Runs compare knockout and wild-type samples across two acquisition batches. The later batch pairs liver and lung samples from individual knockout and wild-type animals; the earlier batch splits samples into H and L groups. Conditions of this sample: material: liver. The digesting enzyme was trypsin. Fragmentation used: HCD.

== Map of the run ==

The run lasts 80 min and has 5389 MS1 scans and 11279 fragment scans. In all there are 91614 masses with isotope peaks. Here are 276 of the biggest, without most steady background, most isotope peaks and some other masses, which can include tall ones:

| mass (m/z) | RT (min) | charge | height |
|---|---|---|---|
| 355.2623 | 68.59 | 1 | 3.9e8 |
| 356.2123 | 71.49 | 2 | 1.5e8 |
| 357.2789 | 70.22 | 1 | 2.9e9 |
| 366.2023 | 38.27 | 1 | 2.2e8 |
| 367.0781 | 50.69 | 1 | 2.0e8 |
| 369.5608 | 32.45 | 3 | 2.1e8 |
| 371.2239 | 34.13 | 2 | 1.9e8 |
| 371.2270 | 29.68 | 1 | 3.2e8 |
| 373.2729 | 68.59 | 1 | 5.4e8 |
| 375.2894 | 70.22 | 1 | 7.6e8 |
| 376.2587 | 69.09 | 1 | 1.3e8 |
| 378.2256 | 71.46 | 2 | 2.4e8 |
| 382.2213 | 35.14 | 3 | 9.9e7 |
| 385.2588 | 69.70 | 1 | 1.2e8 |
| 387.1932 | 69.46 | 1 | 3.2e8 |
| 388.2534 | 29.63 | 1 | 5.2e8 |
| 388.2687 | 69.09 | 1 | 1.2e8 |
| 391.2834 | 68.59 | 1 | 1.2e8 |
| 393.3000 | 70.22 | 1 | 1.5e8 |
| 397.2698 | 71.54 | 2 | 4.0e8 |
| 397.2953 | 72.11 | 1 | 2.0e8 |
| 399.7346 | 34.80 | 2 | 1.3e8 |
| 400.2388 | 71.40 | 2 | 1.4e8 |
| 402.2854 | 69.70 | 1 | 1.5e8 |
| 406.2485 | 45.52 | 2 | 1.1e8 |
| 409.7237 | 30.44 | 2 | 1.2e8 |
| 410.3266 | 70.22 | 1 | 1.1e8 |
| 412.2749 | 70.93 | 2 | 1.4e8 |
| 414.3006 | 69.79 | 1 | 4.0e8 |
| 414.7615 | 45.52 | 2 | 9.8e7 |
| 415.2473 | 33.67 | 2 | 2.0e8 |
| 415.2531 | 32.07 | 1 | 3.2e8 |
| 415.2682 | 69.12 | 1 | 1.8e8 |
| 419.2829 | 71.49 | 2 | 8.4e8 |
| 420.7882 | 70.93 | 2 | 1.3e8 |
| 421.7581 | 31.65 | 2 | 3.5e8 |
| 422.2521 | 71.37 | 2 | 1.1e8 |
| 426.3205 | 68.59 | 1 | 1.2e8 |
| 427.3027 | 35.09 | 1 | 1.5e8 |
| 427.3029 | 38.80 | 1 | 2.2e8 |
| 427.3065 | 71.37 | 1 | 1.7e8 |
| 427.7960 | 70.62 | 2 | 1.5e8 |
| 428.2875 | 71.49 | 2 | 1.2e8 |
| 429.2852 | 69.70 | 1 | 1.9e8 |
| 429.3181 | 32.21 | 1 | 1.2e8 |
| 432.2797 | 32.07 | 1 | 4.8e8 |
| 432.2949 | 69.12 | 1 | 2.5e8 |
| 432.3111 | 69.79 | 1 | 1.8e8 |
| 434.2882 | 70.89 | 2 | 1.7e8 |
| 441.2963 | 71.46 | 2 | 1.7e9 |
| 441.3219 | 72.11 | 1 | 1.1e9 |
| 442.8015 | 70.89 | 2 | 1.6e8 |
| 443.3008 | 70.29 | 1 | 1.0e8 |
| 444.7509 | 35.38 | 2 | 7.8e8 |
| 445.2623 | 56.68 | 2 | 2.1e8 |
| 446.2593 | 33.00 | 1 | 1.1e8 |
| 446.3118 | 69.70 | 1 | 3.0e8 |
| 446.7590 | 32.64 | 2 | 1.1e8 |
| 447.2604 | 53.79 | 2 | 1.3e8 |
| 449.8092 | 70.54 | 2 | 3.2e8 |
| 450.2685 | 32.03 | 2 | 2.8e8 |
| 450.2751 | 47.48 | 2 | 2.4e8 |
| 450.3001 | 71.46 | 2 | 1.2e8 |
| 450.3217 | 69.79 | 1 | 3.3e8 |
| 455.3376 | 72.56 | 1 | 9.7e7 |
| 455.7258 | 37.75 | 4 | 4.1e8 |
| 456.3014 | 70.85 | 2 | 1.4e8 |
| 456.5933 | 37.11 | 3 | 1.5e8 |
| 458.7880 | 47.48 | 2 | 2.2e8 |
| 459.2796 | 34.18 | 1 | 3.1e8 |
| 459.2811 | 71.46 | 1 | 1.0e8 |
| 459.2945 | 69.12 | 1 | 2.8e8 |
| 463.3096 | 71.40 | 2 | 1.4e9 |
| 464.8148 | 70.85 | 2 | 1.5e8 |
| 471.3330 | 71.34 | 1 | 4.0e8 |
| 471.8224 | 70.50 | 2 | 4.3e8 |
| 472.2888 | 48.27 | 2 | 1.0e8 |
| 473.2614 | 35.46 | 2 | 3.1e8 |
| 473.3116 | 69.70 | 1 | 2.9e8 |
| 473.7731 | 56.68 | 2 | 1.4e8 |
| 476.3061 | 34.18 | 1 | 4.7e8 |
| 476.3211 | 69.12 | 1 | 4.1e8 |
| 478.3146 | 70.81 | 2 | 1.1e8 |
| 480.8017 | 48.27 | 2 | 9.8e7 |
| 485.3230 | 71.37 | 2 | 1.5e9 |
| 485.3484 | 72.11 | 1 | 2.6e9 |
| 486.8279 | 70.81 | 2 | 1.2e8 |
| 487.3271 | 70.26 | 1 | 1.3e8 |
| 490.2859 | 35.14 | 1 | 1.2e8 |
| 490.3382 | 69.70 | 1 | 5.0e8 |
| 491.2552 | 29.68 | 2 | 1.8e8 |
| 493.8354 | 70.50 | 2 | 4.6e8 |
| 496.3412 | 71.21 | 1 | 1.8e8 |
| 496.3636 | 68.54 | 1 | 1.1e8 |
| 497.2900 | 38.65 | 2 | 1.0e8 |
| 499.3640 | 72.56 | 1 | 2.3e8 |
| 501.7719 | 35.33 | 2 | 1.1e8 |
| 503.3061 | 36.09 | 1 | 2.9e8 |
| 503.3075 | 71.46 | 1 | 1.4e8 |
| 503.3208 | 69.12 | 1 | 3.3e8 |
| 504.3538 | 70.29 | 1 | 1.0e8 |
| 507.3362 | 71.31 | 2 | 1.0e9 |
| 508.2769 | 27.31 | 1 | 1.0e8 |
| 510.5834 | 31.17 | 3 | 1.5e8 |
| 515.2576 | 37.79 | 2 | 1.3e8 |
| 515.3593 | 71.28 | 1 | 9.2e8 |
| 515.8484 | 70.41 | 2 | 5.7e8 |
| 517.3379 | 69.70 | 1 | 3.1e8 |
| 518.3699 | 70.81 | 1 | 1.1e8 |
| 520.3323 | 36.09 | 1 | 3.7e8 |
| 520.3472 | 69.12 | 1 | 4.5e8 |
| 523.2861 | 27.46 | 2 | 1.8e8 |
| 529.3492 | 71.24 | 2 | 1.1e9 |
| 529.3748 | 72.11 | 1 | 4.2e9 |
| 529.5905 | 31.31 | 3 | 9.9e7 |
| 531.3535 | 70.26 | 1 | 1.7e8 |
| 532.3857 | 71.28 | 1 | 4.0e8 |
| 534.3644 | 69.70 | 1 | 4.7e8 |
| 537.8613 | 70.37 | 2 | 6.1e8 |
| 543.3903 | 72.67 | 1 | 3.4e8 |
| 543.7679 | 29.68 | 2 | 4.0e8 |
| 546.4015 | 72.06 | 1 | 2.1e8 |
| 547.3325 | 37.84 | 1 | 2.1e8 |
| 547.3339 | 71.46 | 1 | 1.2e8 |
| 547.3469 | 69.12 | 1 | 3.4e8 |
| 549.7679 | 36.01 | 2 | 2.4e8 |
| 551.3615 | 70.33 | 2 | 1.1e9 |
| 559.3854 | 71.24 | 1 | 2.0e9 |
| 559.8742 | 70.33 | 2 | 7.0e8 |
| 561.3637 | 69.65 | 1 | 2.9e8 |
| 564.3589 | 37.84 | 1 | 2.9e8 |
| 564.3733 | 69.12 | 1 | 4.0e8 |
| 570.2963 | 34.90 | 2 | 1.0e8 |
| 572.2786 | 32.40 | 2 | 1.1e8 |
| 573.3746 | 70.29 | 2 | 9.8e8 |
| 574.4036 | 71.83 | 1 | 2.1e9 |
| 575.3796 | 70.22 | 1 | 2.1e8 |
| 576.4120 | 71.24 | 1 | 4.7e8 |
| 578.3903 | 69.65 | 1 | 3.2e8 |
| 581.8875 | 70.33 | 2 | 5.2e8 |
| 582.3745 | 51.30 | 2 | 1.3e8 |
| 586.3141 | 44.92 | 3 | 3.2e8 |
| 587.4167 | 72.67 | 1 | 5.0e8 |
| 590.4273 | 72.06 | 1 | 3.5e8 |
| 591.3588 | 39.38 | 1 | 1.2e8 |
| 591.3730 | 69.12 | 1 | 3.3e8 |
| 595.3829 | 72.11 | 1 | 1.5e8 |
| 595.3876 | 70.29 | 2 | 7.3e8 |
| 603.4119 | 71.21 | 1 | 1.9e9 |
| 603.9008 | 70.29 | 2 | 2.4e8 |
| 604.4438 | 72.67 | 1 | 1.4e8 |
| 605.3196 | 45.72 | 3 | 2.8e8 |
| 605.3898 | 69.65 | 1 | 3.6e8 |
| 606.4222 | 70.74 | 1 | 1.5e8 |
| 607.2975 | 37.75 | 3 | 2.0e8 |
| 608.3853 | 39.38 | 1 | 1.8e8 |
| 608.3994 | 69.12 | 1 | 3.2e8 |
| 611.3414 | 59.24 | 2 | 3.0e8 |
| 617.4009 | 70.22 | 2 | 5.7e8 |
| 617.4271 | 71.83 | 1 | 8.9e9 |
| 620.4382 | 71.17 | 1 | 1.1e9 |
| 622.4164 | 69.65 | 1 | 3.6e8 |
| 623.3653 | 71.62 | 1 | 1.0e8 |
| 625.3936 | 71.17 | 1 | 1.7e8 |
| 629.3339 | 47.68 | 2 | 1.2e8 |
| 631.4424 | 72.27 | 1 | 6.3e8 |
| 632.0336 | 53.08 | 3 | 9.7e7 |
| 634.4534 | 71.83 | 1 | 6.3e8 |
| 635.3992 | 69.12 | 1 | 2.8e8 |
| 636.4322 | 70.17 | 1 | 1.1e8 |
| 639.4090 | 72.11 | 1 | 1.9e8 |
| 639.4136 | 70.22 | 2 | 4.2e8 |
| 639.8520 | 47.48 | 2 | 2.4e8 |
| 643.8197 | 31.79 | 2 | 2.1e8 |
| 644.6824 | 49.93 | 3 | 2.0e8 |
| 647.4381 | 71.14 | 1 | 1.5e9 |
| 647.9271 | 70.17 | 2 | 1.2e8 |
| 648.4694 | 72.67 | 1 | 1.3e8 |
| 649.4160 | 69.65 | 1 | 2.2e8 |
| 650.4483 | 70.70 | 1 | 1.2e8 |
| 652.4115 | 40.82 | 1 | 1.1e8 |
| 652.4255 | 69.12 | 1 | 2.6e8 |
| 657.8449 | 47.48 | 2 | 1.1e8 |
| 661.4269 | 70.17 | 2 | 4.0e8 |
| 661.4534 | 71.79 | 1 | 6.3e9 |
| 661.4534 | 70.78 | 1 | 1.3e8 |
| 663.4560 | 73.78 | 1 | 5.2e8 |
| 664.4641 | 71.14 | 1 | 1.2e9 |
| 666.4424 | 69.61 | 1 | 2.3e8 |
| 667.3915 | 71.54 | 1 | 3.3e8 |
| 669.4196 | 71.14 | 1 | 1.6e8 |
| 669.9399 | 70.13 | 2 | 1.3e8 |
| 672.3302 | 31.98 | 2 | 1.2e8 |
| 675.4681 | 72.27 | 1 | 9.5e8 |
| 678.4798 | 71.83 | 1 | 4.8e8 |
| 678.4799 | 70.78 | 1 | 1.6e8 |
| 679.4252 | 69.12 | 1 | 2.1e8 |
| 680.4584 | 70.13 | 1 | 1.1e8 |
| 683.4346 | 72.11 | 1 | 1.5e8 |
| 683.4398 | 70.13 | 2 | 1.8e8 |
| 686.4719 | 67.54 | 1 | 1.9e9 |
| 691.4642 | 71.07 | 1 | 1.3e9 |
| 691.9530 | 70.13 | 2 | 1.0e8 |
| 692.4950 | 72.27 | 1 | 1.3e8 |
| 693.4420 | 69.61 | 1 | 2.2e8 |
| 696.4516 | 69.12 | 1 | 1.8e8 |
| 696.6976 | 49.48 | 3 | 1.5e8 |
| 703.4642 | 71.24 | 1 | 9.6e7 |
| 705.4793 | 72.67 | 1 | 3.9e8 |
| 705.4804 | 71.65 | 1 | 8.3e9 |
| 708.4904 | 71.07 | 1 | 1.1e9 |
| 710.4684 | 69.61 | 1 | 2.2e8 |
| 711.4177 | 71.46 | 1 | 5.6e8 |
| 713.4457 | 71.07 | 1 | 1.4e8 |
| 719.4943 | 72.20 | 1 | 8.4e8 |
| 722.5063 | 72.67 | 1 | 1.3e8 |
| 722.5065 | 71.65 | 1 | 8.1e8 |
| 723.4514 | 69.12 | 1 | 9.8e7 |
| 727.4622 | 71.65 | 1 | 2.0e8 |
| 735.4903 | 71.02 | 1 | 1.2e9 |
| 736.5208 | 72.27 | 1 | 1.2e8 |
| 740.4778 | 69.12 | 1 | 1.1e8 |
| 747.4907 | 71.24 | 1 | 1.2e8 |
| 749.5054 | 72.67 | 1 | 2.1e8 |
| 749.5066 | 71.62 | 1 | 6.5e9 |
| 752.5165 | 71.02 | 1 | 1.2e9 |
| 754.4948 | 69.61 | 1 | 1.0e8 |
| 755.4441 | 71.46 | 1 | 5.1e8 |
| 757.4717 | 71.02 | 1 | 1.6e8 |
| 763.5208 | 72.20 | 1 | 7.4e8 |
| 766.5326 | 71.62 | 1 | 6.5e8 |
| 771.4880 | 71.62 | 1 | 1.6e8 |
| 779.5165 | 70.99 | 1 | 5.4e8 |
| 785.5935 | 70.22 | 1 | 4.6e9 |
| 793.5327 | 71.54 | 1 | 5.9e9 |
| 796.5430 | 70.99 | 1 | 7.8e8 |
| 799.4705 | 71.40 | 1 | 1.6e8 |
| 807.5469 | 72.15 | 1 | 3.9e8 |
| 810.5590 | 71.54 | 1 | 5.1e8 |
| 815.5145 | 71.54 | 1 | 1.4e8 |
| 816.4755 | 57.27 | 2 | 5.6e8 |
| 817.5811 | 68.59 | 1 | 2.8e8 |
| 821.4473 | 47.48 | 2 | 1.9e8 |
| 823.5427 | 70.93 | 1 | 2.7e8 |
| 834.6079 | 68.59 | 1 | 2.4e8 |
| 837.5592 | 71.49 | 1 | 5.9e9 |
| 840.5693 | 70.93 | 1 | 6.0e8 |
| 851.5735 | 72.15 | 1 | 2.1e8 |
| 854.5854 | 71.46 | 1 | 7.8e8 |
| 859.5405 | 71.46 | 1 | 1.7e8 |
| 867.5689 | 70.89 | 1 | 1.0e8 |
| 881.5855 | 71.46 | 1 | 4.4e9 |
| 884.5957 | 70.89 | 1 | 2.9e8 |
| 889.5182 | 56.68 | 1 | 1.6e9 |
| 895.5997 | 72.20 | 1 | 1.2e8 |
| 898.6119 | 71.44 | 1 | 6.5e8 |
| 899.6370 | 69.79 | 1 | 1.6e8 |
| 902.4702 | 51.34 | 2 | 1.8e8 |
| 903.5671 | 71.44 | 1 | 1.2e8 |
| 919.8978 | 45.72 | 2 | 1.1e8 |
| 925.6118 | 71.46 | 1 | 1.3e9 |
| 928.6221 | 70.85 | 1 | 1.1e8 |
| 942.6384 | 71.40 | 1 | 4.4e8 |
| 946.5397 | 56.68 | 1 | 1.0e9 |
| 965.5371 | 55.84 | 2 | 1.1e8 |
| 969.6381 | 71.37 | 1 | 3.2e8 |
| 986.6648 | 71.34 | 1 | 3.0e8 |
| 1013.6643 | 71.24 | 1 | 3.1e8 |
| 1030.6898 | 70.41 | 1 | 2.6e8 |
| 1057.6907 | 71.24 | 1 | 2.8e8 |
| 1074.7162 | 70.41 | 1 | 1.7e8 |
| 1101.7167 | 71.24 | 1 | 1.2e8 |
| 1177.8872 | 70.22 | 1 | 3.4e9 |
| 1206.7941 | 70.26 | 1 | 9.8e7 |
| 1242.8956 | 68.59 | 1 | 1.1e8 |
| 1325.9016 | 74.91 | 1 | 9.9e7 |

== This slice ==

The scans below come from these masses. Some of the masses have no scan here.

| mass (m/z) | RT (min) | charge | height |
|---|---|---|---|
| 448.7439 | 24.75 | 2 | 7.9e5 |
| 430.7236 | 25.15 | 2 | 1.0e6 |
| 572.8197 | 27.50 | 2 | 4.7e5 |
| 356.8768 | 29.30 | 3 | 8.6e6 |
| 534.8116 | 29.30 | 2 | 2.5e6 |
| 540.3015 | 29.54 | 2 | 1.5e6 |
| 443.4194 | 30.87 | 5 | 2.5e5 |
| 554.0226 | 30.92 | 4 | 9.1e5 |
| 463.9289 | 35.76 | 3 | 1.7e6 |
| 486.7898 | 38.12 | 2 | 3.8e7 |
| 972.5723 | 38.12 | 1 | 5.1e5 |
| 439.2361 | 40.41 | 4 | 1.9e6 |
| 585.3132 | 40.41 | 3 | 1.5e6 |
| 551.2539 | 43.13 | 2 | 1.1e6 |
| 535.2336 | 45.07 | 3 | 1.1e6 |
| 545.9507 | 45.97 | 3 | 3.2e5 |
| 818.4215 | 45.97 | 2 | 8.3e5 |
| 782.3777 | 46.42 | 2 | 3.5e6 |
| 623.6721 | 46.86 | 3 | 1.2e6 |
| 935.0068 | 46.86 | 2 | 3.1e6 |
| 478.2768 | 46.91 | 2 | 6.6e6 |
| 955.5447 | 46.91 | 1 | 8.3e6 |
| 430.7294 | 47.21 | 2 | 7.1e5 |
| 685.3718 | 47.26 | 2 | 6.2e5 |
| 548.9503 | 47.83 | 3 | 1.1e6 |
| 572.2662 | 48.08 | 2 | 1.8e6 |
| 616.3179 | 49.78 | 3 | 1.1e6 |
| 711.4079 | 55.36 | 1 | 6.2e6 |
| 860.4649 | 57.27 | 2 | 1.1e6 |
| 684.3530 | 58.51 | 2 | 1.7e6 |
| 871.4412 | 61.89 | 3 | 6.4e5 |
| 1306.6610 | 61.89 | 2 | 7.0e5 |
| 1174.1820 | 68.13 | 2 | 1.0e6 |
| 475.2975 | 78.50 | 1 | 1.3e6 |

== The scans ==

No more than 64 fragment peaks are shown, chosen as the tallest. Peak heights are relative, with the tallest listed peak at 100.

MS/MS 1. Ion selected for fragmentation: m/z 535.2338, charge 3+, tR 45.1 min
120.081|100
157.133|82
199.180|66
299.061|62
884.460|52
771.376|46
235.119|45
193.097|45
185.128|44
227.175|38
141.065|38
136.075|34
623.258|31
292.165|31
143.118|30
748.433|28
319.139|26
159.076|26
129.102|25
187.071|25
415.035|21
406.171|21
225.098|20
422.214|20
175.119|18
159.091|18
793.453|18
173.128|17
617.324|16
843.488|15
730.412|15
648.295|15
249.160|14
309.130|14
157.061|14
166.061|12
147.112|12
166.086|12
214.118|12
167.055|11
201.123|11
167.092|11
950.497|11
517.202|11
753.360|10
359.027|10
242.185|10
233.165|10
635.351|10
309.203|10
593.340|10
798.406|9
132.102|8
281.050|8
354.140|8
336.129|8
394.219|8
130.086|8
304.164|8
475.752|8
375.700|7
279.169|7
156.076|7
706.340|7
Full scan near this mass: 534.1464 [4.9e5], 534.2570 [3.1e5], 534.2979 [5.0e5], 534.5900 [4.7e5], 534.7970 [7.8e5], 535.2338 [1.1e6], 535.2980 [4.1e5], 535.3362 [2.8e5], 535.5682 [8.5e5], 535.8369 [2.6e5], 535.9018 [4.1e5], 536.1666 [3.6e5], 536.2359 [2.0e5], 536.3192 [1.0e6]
Top hit: ADPHLC[+57.0215]DFLESHY
Conf.: 60%
Not ruled out: something unlisted - 40%
Peak identities:
  120.081 Imm-F
  136.075 Imm-Y
  159.076 a2
  187.071 b2
  319.139 y2
  406.171 y3
  517.202 y4-H2O
  648.295 y5

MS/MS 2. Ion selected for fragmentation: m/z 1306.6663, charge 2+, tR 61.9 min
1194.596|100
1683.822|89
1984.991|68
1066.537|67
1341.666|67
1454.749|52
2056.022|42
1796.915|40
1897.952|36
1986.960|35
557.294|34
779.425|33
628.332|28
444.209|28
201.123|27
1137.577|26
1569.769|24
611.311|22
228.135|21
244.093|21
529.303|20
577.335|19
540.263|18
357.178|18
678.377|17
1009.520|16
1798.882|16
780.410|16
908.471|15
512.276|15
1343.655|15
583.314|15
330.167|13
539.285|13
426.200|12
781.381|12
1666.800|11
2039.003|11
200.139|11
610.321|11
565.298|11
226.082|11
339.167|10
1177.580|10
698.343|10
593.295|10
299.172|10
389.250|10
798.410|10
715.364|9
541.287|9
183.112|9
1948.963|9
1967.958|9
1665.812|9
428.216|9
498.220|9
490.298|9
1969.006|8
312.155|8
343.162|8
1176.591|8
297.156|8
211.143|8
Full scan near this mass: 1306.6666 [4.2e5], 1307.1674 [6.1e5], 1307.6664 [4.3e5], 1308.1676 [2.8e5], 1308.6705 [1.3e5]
Top hit: SLENLASTINDLFGAGTETTSTTLR
Conf.: 90%
Not ruled out: -
Peak identities:
  183.112 b2-H2O
  200.139 int(NL-CO)
  201.123 b2
  226.082 int(EN-H2O)
  228.135 int(NL)
  244.093 int(EN)
  299.172 int(NLA)
  312.155 b3-H2O
  330.167 b3
  339.167 int(LEN-H2O)
  343.162 int(IND)
  357.178 int(LEN)
  389.250 y3
  426.200 b4-H2O
  428.216 int(ENLA)
  444.209 b4
  490.298 y4
  529.303 a5
  539.285 b5-H2O
  540.263 b5-NH3
  557.294 b5
  577.335 y5
  610.321 b6-H2O
  628.332 b6
  678.377 y6
  698.343 b7-NH3
  715.364 b7
  779.425 y7
  908.471 y8
  1009.520 y9
  1066.537 y10
  1137.577 y11
  1176.591 y12-H2O
  1177.580 y12-NH3
  1194.596 y12
  1341.666 y13
  1454.749 y14
  1569.769 y15
  1665.812 y16-H2O
  1666.800 y16-NH3
  1683.822 y16
  1796.915 y17
  1897.952 y18
  1967.958 y19-NH3
  1984.991 y19
  2039.003 y20-NH3
  2056.022 y20

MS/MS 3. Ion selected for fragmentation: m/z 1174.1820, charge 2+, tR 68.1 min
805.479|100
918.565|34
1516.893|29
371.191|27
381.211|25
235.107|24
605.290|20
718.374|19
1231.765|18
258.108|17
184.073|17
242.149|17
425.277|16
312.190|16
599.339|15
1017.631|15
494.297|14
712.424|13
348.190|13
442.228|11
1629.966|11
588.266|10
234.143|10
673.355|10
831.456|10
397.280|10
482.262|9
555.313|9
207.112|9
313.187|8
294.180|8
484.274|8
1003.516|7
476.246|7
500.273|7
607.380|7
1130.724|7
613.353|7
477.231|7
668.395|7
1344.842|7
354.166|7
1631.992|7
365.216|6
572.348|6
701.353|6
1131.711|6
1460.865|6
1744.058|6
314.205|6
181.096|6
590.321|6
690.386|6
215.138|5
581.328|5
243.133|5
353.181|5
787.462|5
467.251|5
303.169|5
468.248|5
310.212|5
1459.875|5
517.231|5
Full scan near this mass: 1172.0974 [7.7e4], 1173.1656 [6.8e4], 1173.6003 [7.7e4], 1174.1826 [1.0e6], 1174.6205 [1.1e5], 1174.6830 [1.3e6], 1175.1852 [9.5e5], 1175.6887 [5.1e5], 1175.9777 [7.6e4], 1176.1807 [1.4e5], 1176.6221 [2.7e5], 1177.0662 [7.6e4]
Top hit: YALQELLGDITLVIPTLIFSK
Conf.: 99%
Not ruled out: -
Peak identities:
  207.112 a2
  215.138 int(IT)
  234.143 y2
  235.107 b2
  242.149 int(LQ)
  243.133 int(EL)
  258.108 int(QE)
  294.180 int(IPT-H2O)
  310.212 int(VIP)
  312.190 int(IPT)
  313.187 int(ALQ)
  314.205 int(TLV)
  348.190 b3
  353.181 int(LQE-H2O)
  371.191 int(LQE)
  381.211 y3
  425.277 int(IPTL)
  442.228 int(ALQE)
  476.246 b4
  484.274 int(LQEL)
  494.297 y4
  588.266 b5-NH3
  605.290 b5
  607.380 y5
  701.353 b6-NH3
  718.374 b6
  787.462 y7-H2O
  805.479 y7
  831.456 b7
  918.565 y8
  1003.516 b9
  1017.631 y9
  1130.724 y10
  1231.765 y11
  1344.842 y12
  1459.875 y13
  1516.893 y14
  1629.966 y15

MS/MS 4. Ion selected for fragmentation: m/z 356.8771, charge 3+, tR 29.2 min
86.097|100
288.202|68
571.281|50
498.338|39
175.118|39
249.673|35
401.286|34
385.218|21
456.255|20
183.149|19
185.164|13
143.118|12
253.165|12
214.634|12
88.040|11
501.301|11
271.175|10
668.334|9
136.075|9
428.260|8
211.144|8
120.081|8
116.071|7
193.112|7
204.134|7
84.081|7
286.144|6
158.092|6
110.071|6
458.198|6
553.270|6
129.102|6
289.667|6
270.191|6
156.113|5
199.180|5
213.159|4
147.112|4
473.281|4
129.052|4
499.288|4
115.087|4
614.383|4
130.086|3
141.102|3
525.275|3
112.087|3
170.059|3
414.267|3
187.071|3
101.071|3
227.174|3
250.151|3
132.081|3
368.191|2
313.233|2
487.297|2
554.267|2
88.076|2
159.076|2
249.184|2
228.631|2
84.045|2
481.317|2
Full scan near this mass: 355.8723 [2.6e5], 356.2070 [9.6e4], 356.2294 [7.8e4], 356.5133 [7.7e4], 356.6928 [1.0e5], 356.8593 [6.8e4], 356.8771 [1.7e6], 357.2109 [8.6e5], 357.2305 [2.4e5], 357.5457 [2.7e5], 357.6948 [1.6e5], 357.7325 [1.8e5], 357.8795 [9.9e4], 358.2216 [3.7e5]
Top hit: LRDADPILR
Conf.: 99%
Not ruled out: -
Peak identities:
  86.097 Imm-L/I
  88.040 Imm-D
  112.087 Imm-R-NH3
  158.092 y1-NH3
  159.076 int(DA-CO)
  175.118 y1
  183.149 int(PI-CO)
  187.071 int(DA)
  193.112 b3++
  199.180 int(IL-CO)
  211.144 int(PI)
  227.174 int(IL)
  228.631 b4++
  249.673 y4++
  253.165 b2-NH3
  270.191 b2
  271.175 y2-NH3
  286.144 b5++
  288.202 y2
  368.191 b3-NH3
  385.218 b3
  401.286 y3
  428.260 a4
  456.255 b4
  458.198 int(RDAD)
  481.317 y4-NH3
  498.338 y4
  553.270 b5-H2O
  571.281 b5
  668.334 b6

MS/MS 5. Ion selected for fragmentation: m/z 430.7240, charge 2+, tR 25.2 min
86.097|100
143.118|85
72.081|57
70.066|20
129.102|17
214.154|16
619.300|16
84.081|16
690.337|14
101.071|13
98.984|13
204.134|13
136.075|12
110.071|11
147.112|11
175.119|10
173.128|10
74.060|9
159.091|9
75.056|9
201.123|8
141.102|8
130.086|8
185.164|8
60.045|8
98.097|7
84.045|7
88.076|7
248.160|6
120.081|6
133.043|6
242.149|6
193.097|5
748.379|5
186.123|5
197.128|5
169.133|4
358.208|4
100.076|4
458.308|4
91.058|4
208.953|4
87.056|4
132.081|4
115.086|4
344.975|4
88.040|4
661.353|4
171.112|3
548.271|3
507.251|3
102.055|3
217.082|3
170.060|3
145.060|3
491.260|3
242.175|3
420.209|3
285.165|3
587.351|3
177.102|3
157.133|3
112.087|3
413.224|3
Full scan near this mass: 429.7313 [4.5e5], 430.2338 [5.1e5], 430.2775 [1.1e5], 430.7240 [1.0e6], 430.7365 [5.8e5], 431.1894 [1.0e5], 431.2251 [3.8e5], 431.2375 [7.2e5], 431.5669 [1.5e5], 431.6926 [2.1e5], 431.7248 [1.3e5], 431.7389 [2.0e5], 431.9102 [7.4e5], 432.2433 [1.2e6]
Top hit: unknown

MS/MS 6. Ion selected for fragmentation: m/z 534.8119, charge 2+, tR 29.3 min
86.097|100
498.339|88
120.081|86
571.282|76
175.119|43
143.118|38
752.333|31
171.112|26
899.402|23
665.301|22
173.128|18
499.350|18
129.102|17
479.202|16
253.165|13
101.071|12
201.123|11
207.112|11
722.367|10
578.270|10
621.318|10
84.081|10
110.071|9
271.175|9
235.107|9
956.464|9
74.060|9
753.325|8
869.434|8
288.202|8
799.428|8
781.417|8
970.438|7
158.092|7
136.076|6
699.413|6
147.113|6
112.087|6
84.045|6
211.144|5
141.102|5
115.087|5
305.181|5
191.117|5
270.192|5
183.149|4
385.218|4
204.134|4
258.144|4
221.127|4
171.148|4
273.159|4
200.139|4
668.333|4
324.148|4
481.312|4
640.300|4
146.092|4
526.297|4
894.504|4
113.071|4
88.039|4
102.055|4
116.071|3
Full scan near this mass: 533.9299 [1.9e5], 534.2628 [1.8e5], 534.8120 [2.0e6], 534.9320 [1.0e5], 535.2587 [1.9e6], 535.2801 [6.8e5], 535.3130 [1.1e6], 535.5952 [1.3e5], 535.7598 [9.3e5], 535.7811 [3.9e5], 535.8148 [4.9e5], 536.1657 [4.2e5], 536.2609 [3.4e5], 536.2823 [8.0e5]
Same neutral mass as scan 4, in a different charge state and at about the same time. Shared peaks include scan 4's b2, b3, b5, b6, y1, y2 and y4.
Top hit: LRDADPILR
Conf.: 99%
Not ruled out: -
Peak identities:
  86.097 Imm-L/I
  88.039 Imm-D
  112.087 Imm-R-NH3
  158.092 y1-NH3
  175.119 y1
  183.149 int(PI-CO)
  211.144 int(PI)
  253.165 b2-NH3
  270.192 b2
  271.175 y2-NH3
  288.202 y2
  385.218 b3
  481.312 y4-NH3
  498.339 y4
  526.297 p-NH3++
  571.282 b5
  668.333 b6
  781.417 b7
  799.428 y7
  894.504 b8

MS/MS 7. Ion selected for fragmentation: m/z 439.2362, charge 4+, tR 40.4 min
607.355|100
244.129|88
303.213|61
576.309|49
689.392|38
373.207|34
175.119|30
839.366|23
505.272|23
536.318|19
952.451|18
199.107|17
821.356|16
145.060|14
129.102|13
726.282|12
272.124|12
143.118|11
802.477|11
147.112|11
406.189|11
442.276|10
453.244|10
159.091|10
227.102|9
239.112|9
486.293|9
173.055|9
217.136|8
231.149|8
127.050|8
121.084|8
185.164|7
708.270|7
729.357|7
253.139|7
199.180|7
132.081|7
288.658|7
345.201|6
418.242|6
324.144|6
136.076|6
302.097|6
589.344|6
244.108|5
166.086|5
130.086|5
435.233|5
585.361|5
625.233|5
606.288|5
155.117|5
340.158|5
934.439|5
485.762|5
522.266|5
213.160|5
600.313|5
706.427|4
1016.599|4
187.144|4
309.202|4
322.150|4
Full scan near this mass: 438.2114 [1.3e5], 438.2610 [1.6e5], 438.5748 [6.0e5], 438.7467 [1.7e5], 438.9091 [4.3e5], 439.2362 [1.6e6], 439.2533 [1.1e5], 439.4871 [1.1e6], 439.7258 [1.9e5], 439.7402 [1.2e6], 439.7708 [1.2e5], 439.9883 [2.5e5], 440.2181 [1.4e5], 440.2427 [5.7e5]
Top hit: IN[+0.9840]GEWHTIILASDKR
Conf.: 95%
Not ruled out: -
Peak identities:
  159.091 Imm-W
  175.119 y1
  253.139 y4++
  288.658 y5++
  302.097 int(N[+0.9840]GE)
  303.213 y2
  345.201 y6++
  418.242 y3
  505.272 y4
  576.309 y5
  689.392 y6
  802.477 y7
  821.356 b7-H2O
  839.366 b7
  934.439 b8-H2O
  952.451 b8
  1016.599 y9

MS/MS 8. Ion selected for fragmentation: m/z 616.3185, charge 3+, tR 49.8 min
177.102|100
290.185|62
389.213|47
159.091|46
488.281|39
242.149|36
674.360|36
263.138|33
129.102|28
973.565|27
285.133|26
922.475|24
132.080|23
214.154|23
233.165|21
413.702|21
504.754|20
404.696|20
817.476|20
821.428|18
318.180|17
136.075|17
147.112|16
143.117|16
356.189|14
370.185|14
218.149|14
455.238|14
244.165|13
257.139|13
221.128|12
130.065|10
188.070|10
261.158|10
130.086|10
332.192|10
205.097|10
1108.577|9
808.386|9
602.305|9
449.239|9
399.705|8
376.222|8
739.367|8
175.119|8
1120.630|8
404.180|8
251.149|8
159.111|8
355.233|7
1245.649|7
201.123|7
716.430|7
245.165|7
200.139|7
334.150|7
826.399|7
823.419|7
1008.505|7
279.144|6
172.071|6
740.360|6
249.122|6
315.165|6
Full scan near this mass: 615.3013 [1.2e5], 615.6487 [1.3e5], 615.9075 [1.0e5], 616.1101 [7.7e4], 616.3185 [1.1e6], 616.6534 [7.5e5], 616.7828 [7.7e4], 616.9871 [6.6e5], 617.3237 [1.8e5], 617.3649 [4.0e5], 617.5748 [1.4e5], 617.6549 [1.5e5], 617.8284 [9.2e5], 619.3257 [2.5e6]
Top hit: [+57.0215]-FLHFHSVTFWVGNAK
Conf.: 85%
Not ruled out: something unlisted - 15%
Peak identities:
  129.102 y1-H2O
  130.086 y1-NH3
  147.112 y1
  159.091 Imm-W
  172.071 int(GN)
  177.102 a1
  200.139 y2-H2O
  201.123 y2-NH3
  205.097 b1
  218.149 y2
  221.128 int(TF-CO)
  249.122 int(TF)
  251.149 int(LH)
  257.139 int(HF-CO)
  285.133 int(HF)
  290.185 a2
  315.165 y3-NH3
  318.180 b2
  332.192 y3
  370.185 b5++
  389.213 y4
  404.696 b6-H2O++
  413.702 b6++
  455.238 b3
  488.281 y5
  504.754 b8-H2O++
  602.305 b4
  674.360 y6
  739.367 b5
  808.386 b6-H2O
  821.428 y7
  826.399 b6
  922.475 y8
  1008.505 b8-H2O
  1108.577 y10

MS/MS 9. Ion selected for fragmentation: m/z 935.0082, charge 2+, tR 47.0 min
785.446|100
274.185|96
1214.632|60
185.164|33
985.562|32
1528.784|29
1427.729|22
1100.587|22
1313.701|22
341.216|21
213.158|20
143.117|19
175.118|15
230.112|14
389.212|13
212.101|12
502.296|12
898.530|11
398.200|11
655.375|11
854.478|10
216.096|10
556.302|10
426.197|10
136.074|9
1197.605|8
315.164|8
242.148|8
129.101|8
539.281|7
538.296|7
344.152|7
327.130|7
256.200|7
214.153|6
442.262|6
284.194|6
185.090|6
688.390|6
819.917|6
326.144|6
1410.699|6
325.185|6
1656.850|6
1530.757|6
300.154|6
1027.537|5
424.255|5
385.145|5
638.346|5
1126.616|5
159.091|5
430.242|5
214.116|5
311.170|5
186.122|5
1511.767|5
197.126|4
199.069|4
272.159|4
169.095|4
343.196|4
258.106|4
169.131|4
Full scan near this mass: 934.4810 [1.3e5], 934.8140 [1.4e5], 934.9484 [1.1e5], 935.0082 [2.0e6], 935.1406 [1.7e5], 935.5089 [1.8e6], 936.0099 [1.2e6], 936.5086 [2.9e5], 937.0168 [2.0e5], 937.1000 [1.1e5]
Top hit: VIQTNVNDSLPSVLDVR
Conf.: 99%
Not ruled out: -
Peak identities:
  175.118 y1
  185.090 int(PS)
  185.164 a2
  186.122 int(NV-CO)
  212.101 int(QT-H2O)
  213.158 b2
  214.116 int(NV)
  214.153 int(IQ-CO)
  216.096 int(TN)
  230.112 int(QT)
  242.148 int(IQ)
  274.185 y2
  315.164 int(TNV)
  325.185 int(IQT-H2O)
  326.144 int(QTN-H2O)
  341.216 b3
  343.196 int(IQT)
  344.152 int(QTN)
  389.212 y3
  424.255 b4-H2O
  442.262 b4
  502.296 y4
  538.296 b5-H2O
  539.281 b5-NH3
  556.302 b5
  638.346 b6-NH3
  655.375 b6
  688.390 y6
  785.446 y7
  819.917 y15-H2O++
  898.530 y8
  985.562 y9
  1100.587 y10
  1197.605 y11-NH3
  1214.632 y11
  1313.701 y12
  1410.699 y13-NH3
  1427.729 y13
  1511.767 y14-NH3
  1528.784 y14
  1656.850 y15

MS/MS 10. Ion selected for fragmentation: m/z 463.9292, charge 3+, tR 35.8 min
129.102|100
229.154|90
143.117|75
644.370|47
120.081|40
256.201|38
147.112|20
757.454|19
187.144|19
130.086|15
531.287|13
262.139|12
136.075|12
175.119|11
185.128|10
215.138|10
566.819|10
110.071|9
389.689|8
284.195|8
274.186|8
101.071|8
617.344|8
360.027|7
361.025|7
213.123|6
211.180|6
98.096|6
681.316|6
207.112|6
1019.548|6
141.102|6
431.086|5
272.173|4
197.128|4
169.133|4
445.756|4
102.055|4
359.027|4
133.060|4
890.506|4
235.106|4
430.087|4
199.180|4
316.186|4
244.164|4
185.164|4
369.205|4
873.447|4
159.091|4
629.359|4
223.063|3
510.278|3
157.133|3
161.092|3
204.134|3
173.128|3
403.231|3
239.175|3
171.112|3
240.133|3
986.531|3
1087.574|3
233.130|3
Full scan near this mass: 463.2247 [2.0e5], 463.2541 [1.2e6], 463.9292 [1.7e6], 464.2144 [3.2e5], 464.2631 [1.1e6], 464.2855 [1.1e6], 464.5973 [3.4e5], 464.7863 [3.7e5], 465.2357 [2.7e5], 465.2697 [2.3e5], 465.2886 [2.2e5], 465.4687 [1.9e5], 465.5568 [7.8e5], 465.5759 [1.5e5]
Top hit: [+57.0215]-VTLEYRPVIDK
Conf.: 75%
Not ruled out: something unlisted - 25%
Peak identities:
  102.055 Imm-E
  129.102 a1
  130.086 y1-NH3
  136.075 Imm-Y
  147.112 y1
  240.133 b2-H2O
  262.139 y2
  445.756 y7++
  510.278 y8++
  566.819 y9++
  617.344 y10++
  890.506 y7
  1019.548 y8

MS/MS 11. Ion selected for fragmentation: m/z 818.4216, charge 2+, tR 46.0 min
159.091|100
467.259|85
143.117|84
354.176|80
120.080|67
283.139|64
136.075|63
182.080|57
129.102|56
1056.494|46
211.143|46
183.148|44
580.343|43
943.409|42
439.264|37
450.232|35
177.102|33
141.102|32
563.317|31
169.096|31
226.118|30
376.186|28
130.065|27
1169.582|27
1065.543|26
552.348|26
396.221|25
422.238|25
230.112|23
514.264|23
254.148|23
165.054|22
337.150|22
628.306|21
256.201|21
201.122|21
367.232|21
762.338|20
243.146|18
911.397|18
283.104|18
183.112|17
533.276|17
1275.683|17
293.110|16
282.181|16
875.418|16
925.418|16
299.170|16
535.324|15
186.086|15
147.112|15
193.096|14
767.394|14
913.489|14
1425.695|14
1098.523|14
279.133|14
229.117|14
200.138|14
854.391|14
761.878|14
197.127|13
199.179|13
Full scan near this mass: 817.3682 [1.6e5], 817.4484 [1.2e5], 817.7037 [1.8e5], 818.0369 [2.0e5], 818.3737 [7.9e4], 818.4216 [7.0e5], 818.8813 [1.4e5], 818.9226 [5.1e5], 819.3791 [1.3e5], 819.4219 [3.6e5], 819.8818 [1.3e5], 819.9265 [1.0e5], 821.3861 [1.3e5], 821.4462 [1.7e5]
Top hit: LPANALLGEENKGFY
Conf.: 99%
Not ruled out: -
Peak identities:
  120.080 Imm-F
  136.075 Imm-Y
  182.080 y1
  183.148 a2
  211.143 b2
  282.181 b3
  283.139 int(PAN)
  299.170 int(NAL)
  354.176 int(PANA)
  396.221 b4
  439.264 a5
  450.232 b5-NH3
  467.259 b5
  514.264 y4
  552.348 a6
  563.317 b6-NH3
  580.343 b6
  628.306 y5
  761.878 y14++
  943.409 y8
  1056.494 y9
  1169.582 y10
  1425.695 y13

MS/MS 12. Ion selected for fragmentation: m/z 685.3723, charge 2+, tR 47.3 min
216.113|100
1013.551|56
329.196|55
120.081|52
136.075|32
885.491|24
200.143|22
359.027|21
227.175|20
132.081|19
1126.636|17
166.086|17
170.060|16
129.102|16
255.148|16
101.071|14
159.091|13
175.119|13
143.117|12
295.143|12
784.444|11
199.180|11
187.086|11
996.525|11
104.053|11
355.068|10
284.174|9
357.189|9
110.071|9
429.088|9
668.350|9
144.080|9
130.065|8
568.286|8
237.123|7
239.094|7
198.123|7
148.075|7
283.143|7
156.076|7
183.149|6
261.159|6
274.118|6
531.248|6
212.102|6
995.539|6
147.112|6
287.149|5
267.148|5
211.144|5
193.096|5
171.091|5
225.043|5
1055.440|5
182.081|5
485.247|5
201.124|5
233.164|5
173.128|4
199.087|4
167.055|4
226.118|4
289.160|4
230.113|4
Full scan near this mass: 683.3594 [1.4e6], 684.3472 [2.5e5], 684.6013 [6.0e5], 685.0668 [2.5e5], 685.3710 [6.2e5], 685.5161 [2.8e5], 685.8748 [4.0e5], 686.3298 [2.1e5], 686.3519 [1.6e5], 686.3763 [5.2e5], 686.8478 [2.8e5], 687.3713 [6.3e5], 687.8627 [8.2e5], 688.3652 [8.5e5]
Top hit: [+57.0215]-WIQTVPIWNR
Conf.: 75%
Not ruled out: something unlisted - 25%
Peak identities:
  101.071 Imm-Q
  159.091 Imm-W
  173.128 int(TV-CO)
  175.119 y1
  183.149 int(PI-CO)
  201.124 int(TV)
  211.144 int(PI)
  212.102 int(QT-H2O)
  216.113 a1
  230.113 int(QT)
  289.160 y2
  329.196 a2
  357.189 b2
  485.247 b3
  568.286 b4-H2O
  784.444 y6
  885.491 y7
  995.539 y8-H2O
  996.525 y8-NH3
  1013.551 y8
  1126.636 y9

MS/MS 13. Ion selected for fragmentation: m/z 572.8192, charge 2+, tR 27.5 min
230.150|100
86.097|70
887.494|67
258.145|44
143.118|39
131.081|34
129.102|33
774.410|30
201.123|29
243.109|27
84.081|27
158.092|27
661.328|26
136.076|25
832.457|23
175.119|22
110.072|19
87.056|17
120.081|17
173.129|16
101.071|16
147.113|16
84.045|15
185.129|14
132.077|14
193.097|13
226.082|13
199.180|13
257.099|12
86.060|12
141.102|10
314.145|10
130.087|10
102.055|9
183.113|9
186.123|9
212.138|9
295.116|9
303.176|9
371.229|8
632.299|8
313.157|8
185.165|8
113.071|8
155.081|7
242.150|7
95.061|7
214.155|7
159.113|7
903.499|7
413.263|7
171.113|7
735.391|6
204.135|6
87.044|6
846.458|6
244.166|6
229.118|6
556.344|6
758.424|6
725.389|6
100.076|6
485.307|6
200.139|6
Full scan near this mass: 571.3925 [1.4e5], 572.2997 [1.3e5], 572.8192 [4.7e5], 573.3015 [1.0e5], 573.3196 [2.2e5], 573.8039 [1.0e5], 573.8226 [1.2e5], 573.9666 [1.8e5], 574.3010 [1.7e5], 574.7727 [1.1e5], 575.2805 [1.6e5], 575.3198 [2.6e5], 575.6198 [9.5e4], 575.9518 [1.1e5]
Top hit: no confident match

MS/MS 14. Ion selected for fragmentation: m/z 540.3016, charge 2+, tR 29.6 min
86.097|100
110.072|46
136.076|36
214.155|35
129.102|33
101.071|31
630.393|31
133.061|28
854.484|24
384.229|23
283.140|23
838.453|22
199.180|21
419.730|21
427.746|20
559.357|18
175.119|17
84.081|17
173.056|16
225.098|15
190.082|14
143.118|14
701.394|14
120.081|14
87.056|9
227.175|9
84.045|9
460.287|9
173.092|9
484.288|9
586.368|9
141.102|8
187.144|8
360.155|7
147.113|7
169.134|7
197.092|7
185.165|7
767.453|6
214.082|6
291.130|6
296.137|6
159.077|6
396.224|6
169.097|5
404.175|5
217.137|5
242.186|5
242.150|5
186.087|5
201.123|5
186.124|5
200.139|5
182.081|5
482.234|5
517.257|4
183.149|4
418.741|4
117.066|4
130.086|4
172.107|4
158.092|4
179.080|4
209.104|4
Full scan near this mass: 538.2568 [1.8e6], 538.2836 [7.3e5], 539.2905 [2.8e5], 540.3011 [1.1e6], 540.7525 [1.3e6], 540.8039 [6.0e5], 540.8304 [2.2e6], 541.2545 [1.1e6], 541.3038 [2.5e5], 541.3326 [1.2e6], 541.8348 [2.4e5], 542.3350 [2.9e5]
Top hit: [+57.0215]-ALHDQLGLR
Conf.: 45%
Not ruled out: something unlisted - 55%
Peak identities:
  84.045 Imm-Q-NH3
  86.097 Imm-L/I
  101.071 a1
  110.072 Imm-H
  158.092 y1-NH3
  175.119 y1
  214.155 a2
  242.150 b2
  419.730 y7++
  586.368 y5
  701.394 y6
  838.453 y7

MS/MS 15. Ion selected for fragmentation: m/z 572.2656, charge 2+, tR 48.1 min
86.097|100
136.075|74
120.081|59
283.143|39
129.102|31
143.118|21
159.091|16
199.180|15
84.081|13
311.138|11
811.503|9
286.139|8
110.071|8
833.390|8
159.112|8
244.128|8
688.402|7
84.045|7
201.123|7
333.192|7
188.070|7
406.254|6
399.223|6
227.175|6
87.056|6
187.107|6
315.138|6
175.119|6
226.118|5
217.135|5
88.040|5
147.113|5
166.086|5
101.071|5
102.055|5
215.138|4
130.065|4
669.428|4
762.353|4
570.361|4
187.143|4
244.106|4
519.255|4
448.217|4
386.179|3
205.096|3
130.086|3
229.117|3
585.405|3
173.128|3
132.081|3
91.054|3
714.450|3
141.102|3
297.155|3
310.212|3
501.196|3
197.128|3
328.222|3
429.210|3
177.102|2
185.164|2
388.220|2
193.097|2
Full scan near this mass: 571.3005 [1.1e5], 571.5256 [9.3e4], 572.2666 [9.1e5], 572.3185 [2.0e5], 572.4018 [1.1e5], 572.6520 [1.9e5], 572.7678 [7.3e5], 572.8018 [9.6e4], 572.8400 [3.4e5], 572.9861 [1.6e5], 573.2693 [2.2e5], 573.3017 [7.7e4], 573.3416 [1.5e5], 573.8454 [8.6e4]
Top hit: YFAGWADKW
Conf.: 80%
Not ruled out: something unlisted - 20%
Peak identities:
  84.081 Imm-K-NH3
  88.040 Imm-D
  120.081 Imm-F
  136.075 Imm-Y
  159.091 Imm-W
  205.096 y1
  283.143 a2
  311.138 b2
  333.192 y2
  386.179 int(AGWA)
  448.217 y3
  519.255 y4
  762.353 y6
  833.390 y7

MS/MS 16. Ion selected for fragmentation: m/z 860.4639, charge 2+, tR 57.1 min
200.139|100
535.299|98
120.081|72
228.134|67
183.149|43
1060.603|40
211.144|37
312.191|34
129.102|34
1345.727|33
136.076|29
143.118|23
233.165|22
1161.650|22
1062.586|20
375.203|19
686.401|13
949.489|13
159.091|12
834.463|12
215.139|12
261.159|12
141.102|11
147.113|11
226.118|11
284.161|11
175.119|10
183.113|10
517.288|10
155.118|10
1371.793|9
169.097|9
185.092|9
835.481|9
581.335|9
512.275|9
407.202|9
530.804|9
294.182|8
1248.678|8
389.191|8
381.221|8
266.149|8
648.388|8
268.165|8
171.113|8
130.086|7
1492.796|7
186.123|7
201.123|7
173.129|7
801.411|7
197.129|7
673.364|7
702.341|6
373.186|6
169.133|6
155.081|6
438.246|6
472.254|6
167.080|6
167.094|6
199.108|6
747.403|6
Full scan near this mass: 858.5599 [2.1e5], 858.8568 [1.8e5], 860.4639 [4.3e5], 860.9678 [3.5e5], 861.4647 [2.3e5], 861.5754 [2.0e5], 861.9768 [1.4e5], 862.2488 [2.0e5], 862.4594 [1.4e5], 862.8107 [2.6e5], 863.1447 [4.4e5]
Top hit: NIFPSVLDWIPGPHK
Conf.: 99%
Not ruled out: -
Peak identities:
  120.081 Imm-F
  129.102 y1-H2O
  130.086 y1-NH3
  147.113 y1
  155.081 int(PG)
  159.091 Imm-W
  167.080 int(PS-H2O)
  183.149 int(IP-CO)
  185.092 int(PS)
  200.139 a2
  211.144 int(IP)
  228.134 b2
  233.165 int(IF-CO)
  261.159 int(IF)
  266.149 int(PSV-H2O)
  268.165 int(IPG)
  284.161 int(PSV)
  375.203 b3
  381.221 y3
  389.191 int(PGPH)
  438.246 y4
  472.254 b4
  512.275 int(PSVLD)
  535.299 y5
  648.388 y6
  673.364 y12++
  834.463 y7
  949.489 y8
  1161.650 y10
  1248.678 y11
  1345.727 y12
  1492.796 y13

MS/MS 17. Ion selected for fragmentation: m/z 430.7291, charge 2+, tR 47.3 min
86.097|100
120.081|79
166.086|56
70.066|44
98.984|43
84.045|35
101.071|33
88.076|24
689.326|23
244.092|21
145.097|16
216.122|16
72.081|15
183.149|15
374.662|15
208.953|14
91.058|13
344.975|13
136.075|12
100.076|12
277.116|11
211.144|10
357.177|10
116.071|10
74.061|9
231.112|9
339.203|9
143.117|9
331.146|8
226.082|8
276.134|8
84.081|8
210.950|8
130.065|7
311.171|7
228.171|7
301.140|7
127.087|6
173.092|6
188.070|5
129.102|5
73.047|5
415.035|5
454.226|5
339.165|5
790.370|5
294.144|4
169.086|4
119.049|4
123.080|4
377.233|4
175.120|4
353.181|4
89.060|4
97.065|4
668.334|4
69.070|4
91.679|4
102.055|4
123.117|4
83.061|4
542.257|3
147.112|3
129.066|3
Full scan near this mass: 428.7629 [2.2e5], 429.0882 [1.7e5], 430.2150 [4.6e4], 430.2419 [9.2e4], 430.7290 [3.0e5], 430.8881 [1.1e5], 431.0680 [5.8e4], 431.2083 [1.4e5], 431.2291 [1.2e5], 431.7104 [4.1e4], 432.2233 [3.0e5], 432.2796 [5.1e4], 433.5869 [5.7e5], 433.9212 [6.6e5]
Top hit: ENIPLQF
Conf.: 95%
Not ruled out: -
Peak identities:
  70.066 Imm-P
  84.045 Imm-E-H2O
  86.097 Imm-L/I
  101.071 Imm-Q
  102.055 a1
  120.081 Imm-F
  166.086 y1
  183.149 int(IP-CO)
  211.144 int(IP)
  226.082 b2-H2O
  244.092 b2
  276.134 y2-H2O
  277.116 y2-NH3
  294.144 y2
  339.165 b3-H2O
  339.203 int(PLQ)
  357.177 b3
  454.226 b4

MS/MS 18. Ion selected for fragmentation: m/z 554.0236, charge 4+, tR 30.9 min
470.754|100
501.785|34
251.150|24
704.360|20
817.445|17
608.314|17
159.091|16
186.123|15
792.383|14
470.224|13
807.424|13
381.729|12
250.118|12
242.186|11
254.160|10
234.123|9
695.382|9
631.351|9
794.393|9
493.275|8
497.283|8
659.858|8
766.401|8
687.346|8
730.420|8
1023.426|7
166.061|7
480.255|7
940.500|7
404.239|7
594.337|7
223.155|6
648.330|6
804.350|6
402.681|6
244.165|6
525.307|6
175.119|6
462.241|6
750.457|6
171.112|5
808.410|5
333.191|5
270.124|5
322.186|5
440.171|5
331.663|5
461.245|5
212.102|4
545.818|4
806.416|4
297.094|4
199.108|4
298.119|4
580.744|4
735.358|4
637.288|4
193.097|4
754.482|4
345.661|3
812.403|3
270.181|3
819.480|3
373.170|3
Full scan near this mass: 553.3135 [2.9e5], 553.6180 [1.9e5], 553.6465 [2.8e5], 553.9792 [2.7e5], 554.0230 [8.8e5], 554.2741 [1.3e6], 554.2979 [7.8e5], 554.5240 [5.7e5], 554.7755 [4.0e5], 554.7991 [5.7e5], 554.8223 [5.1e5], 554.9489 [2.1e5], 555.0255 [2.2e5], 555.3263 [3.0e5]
Top hit: LHAC[+57.0215]AHNPTGVDPRPEQWK
Conf.: 99%
Not ruled out: -
Peak identities:
  159.091 Imm-W
  223.155 a2
  251.150 b2
  322.186 b3
  333.191 y2
  345.661 b6++
  373.170 int(TGVD)
  402.681 b7++
  440.171 int(HAC[+57.0215]A)
  461.245 y3
  462.241 y7-NH3++
  470.224 int(PTGVD)
  470.754 y7++
  480.255 int(PRPE)
  608.314 int(PRPEQ)
  637.288 b12++
  648.330 y11-NH3++
  687.346 y5
  794.393 int(PRPEQW)
  804.350 b7
  812.403 b15++
  940.500 y7

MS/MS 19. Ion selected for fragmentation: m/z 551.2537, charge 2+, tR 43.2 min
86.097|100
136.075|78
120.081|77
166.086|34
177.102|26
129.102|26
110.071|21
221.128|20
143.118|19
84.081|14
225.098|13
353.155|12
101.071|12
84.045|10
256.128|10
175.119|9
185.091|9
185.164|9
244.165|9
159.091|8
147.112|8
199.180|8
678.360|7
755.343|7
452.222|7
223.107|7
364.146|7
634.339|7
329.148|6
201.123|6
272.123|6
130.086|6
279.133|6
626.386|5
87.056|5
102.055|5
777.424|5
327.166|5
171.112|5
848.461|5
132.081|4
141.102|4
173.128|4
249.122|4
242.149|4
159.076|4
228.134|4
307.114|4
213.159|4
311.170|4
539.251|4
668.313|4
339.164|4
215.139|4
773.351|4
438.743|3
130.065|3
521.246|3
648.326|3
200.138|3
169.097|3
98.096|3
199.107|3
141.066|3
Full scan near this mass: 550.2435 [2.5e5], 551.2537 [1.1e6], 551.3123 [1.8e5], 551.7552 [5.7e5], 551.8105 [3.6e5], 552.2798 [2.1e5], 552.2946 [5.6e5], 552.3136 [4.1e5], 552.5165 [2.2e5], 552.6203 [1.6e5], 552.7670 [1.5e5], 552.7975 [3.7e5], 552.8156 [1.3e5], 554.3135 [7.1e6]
Top hit: SHQVSFSYF
Conf.: 99%
Not ruled out: -
Peak identities:
  84.045 Imm-Q-NH3
  101.071 Imm-Q
  110.071 Imm-H
  120.081 Imm-F
  136.075 Imm-Y
  166.086 y1
  225.098 b2
  329.148 y2
  353.155 b3
  452.222 b4
  521.246 b5-H2O
  539.251 b5
  668.313 b6-H2O
  755.343 b7-H2O
  773.351 b7

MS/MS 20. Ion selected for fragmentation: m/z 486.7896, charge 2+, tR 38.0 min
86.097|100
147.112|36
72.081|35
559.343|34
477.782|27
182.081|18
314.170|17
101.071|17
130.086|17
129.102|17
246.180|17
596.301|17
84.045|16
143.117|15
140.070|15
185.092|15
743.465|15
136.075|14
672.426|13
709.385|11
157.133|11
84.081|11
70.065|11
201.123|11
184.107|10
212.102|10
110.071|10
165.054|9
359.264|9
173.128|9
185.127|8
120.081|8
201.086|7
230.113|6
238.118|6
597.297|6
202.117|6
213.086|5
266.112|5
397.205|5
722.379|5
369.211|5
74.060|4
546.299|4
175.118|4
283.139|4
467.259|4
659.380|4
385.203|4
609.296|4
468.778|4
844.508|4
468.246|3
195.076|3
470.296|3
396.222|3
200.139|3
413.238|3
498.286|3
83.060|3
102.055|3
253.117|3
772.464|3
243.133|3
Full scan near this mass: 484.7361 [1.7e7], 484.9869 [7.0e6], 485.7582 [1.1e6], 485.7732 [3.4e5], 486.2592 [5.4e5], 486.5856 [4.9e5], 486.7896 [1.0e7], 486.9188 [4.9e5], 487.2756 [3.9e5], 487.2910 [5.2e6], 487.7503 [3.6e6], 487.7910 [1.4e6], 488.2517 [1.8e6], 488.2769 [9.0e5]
Top hit: QTALAELVK
Conf.: 99%
Not ruled out: -
Peak identities:
  72.081 Imm-V
  74.060 Imm-T
  84.045 Imm-E-H2O
  84.081 Imm-K-NH3
  86.097 Imm-L/I
  101.071 a1
  102.055 Imm-E
  129.102 y1-H2O
  130.086 y1-NH3
  147.112 y1
  157.133 int(AL-CO)
  185.127 int(AL)
  201.086 int(AE)
  202.117 a2
  212.102 b2-H2O
  213.086 b2-NH3
  230.113 b2
  243.133 int(EL)
  246.180 y2
  283.139 b3-H2O
  314.170 int(LAE)
  359.264 y3
  396.222 b4-H2O
  397.205 b4-NH3
  413.238 int(AELV)
  467.259 b5-H2O
  468.246 b5-NH3
  470.296 y4-H2O
  477.782 p-H2O++
  559.343 y5
  596.301 b6-H2O
  672.426 y6
  709.385 b7-H2O
  743.465 y7
  844.508 y8

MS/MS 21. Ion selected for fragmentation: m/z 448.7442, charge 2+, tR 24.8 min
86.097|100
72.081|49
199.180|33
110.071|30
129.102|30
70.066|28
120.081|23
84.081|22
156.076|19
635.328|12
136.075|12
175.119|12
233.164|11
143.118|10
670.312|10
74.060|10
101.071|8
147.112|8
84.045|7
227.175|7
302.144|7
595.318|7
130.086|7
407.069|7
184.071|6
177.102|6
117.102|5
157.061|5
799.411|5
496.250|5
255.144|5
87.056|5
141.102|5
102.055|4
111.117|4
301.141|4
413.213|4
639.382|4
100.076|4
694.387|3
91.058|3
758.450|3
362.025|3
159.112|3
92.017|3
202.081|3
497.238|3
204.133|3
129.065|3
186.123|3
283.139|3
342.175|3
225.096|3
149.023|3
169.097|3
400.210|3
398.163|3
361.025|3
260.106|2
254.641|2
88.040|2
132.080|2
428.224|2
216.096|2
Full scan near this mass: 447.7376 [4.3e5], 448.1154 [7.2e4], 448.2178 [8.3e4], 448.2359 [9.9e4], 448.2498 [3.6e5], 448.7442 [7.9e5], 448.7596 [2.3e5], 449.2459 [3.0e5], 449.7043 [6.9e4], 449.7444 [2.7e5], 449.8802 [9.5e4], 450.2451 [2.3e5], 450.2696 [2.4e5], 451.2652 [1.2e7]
Top hit: unidentified

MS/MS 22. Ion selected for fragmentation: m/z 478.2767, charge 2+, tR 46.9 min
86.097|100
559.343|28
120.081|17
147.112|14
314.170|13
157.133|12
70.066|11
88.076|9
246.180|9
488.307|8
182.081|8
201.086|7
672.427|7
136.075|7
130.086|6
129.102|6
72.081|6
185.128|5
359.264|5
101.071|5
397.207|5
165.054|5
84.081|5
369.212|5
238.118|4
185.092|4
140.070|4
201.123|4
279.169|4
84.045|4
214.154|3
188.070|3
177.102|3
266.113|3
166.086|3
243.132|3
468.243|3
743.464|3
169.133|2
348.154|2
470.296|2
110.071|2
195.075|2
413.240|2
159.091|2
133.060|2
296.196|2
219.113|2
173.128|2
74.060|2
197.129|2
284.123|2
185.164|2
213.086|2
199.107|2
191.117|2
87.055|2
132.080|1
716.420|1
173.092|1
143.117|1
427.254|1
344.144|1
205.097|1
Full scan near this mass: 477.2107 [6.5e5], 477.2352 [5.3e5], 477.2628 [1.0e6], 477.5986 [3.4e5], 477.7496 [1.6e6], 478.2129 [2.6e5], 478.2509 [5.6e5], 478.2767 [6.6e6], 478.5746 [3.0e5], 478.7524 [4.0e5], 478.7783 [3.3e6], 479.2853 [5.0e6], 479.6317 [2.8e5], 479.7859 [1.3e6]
Relative to scan 20, this peptide measures about 17.03 Da lighter. The peaks in common include that scan's y1, y2, y3, y5, y6 and y7. Shifted by that mass: that scan's b2 to 213.086.
Top hit: [-17.0265]-QTALAELVK
Conf.: 99%
Not ruled out: -
Peak identities:
  72.081 Imm-V
  74.060 Imm-T
  84.045 a1
  84.081 Imm-K-NH3
  86.097 Imm-L/I
  101.071 Imm-Q
  129.102 y1-H2O
  130.086 y1-NH3
  147.112 y1
  157.133 int(AL-CO)
  173.092 int(TA)
  185.092 a2
  185.128 int(AL)
  195.075 b2-H2O
  201.086 int(AE)
  213.086 b2
  243.132 int(EL)
  246.180 y2
  266.113 b3-H2O
  284.123 b3
  314.170 int(LAE)
  359.264 y3
  369.212 a4
  397.207 b4
  413.240 int(AELV)
  427.254 int(LAEL)
  468.243 b5
  470.296 y4-H2O
  488.307 y4
  559.343 y5
  672.427 y6
  743.464 y7

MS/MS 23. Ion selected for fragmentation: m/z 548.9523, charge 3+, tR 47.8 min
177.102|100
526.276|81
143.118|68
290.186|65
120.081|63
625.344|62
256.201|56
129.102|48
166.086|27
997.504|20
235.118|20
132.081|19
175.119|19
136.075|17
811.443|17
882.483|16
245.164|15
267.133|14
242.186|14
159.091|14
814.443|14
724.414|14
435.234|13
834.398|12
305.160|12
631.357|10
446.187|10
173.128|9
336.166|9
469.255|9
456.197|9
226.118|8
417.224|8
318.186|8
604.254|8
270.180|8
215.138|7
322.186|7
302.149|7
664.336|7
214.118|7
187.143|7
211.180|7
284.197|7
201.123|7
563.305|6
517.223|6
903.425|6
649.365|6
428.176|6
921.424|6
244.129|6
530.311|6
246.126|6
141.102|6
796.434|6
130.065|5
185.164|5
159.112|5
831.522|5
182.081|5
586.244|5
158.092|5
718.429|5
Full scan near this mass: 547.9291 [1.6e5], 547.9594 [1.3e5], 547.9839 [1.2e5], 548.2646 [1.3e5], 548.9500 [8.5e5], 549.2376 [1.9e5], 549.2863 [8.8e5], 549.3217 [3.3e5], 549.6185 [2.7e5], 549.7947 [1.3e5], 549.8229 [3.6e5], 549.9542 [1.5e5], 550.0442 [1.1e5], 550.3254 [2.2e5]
Top hit: [+57.0215]-FISDKDASVVGFFR
Conf.: 70%
Not ruled out: something unlisted - 30%
Peak identities:
  120.081 Imm-F
  158.092 y1-NH3
  173.128 int(IS-CO)
  175.119 y1
  177.102 a1
  201.123 int(IS)
  244.129 int(DK)
  290.186 a2
  305.160 y2-NH3
  322.186 y2
  446.187 int(SDKD)
  469.255 y3
  526.276 y4
  563.305 y10++
  625.344 y5
  664.336 y12++
  724.414 y6
  811.443 y7
  834.398 b7
  882.483 y8
  903.425 b8-H2O
  921.424 b8
  997.504 y9

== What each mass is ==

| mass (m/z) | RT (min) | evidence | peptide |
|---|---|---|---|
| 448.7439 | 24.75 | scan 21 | unassigned |
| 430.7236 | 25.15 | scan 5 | unassigned |
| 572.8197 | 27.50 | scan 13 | unassigned |
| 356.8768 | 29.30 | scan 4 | LRDADPILR |
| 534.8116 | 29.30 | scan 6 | LRDADPILR |
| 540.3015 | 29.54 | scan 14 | [+57.0215]-ALHDQLGLR (only a guess) |
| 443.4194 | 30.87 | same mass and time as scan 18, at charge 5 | LHAC[+57.0215]AHNPTGVDPRPEQWK |
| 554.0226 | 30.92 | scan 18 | LHAC[+57.0215]AHNPTGVDPRPEQWK |
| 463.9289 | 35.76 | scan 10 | [+57.0215]-VTLEYRPVIDK (uncertain) |
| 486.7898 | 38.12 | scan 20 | QTALAELVK |
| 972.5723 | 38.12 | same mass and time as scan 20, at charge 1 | QTALAELVK |
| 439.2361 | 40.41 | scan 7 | IN[+0.9840]GEWHTIILASDKR |
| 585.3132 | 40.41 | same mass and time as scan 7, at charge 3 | IN[+0.9840]GEWHTIILASDKR |
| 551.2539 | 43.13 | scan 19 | SHQVSFSYF |
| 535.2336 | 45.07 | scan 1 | ADPHLC[+57.0215]DFLESHY (uncertain) |
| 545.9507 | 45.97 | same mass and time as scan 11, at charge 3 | LPANALLGEENKGFY |
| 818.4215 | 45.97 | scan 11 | LPANALLGEENKGFY |
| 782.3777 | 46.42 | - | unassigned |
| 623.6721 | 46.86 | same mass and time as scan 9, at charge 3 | VIQTNVNDSLPSVLDVR |
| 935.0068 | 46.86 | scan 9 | VIQTNVNDSLPSVLDVR |
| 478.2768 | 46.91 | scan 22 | [-17.0265]-QTALAELVK |
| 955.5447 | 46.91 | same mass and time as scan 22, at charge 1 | [-17.0265]-QTALAELVK |
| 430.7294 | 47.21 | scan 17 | ENIPLQF |
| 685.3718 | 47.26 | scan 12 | [+57.0215]-WIQTVPIWNR (uncertain) |
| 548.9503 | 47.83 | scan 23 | [+57.0215]-FISDKDASVVGFFR (uncertain) |
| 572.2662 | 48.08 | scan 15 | YFAGWADKW (uncertain) |
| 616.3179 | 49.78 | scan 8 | [+57.0215]-FLHFHSVTFWVGNAK |
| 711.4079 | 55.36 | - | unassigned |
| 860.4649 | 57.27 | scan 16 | NIFPSVLDWIPGPHK |
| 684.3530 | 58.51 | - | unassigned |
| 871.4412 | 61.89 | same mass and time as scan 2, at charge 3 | SLENLASTINDLFGAGTETTSTTLR |
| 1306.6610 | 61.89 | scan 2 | SLENLASTINDLFGAGTETTSTTLR |
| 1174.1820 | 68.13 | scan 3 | YALQELLGDITLVIPTLIFSK |
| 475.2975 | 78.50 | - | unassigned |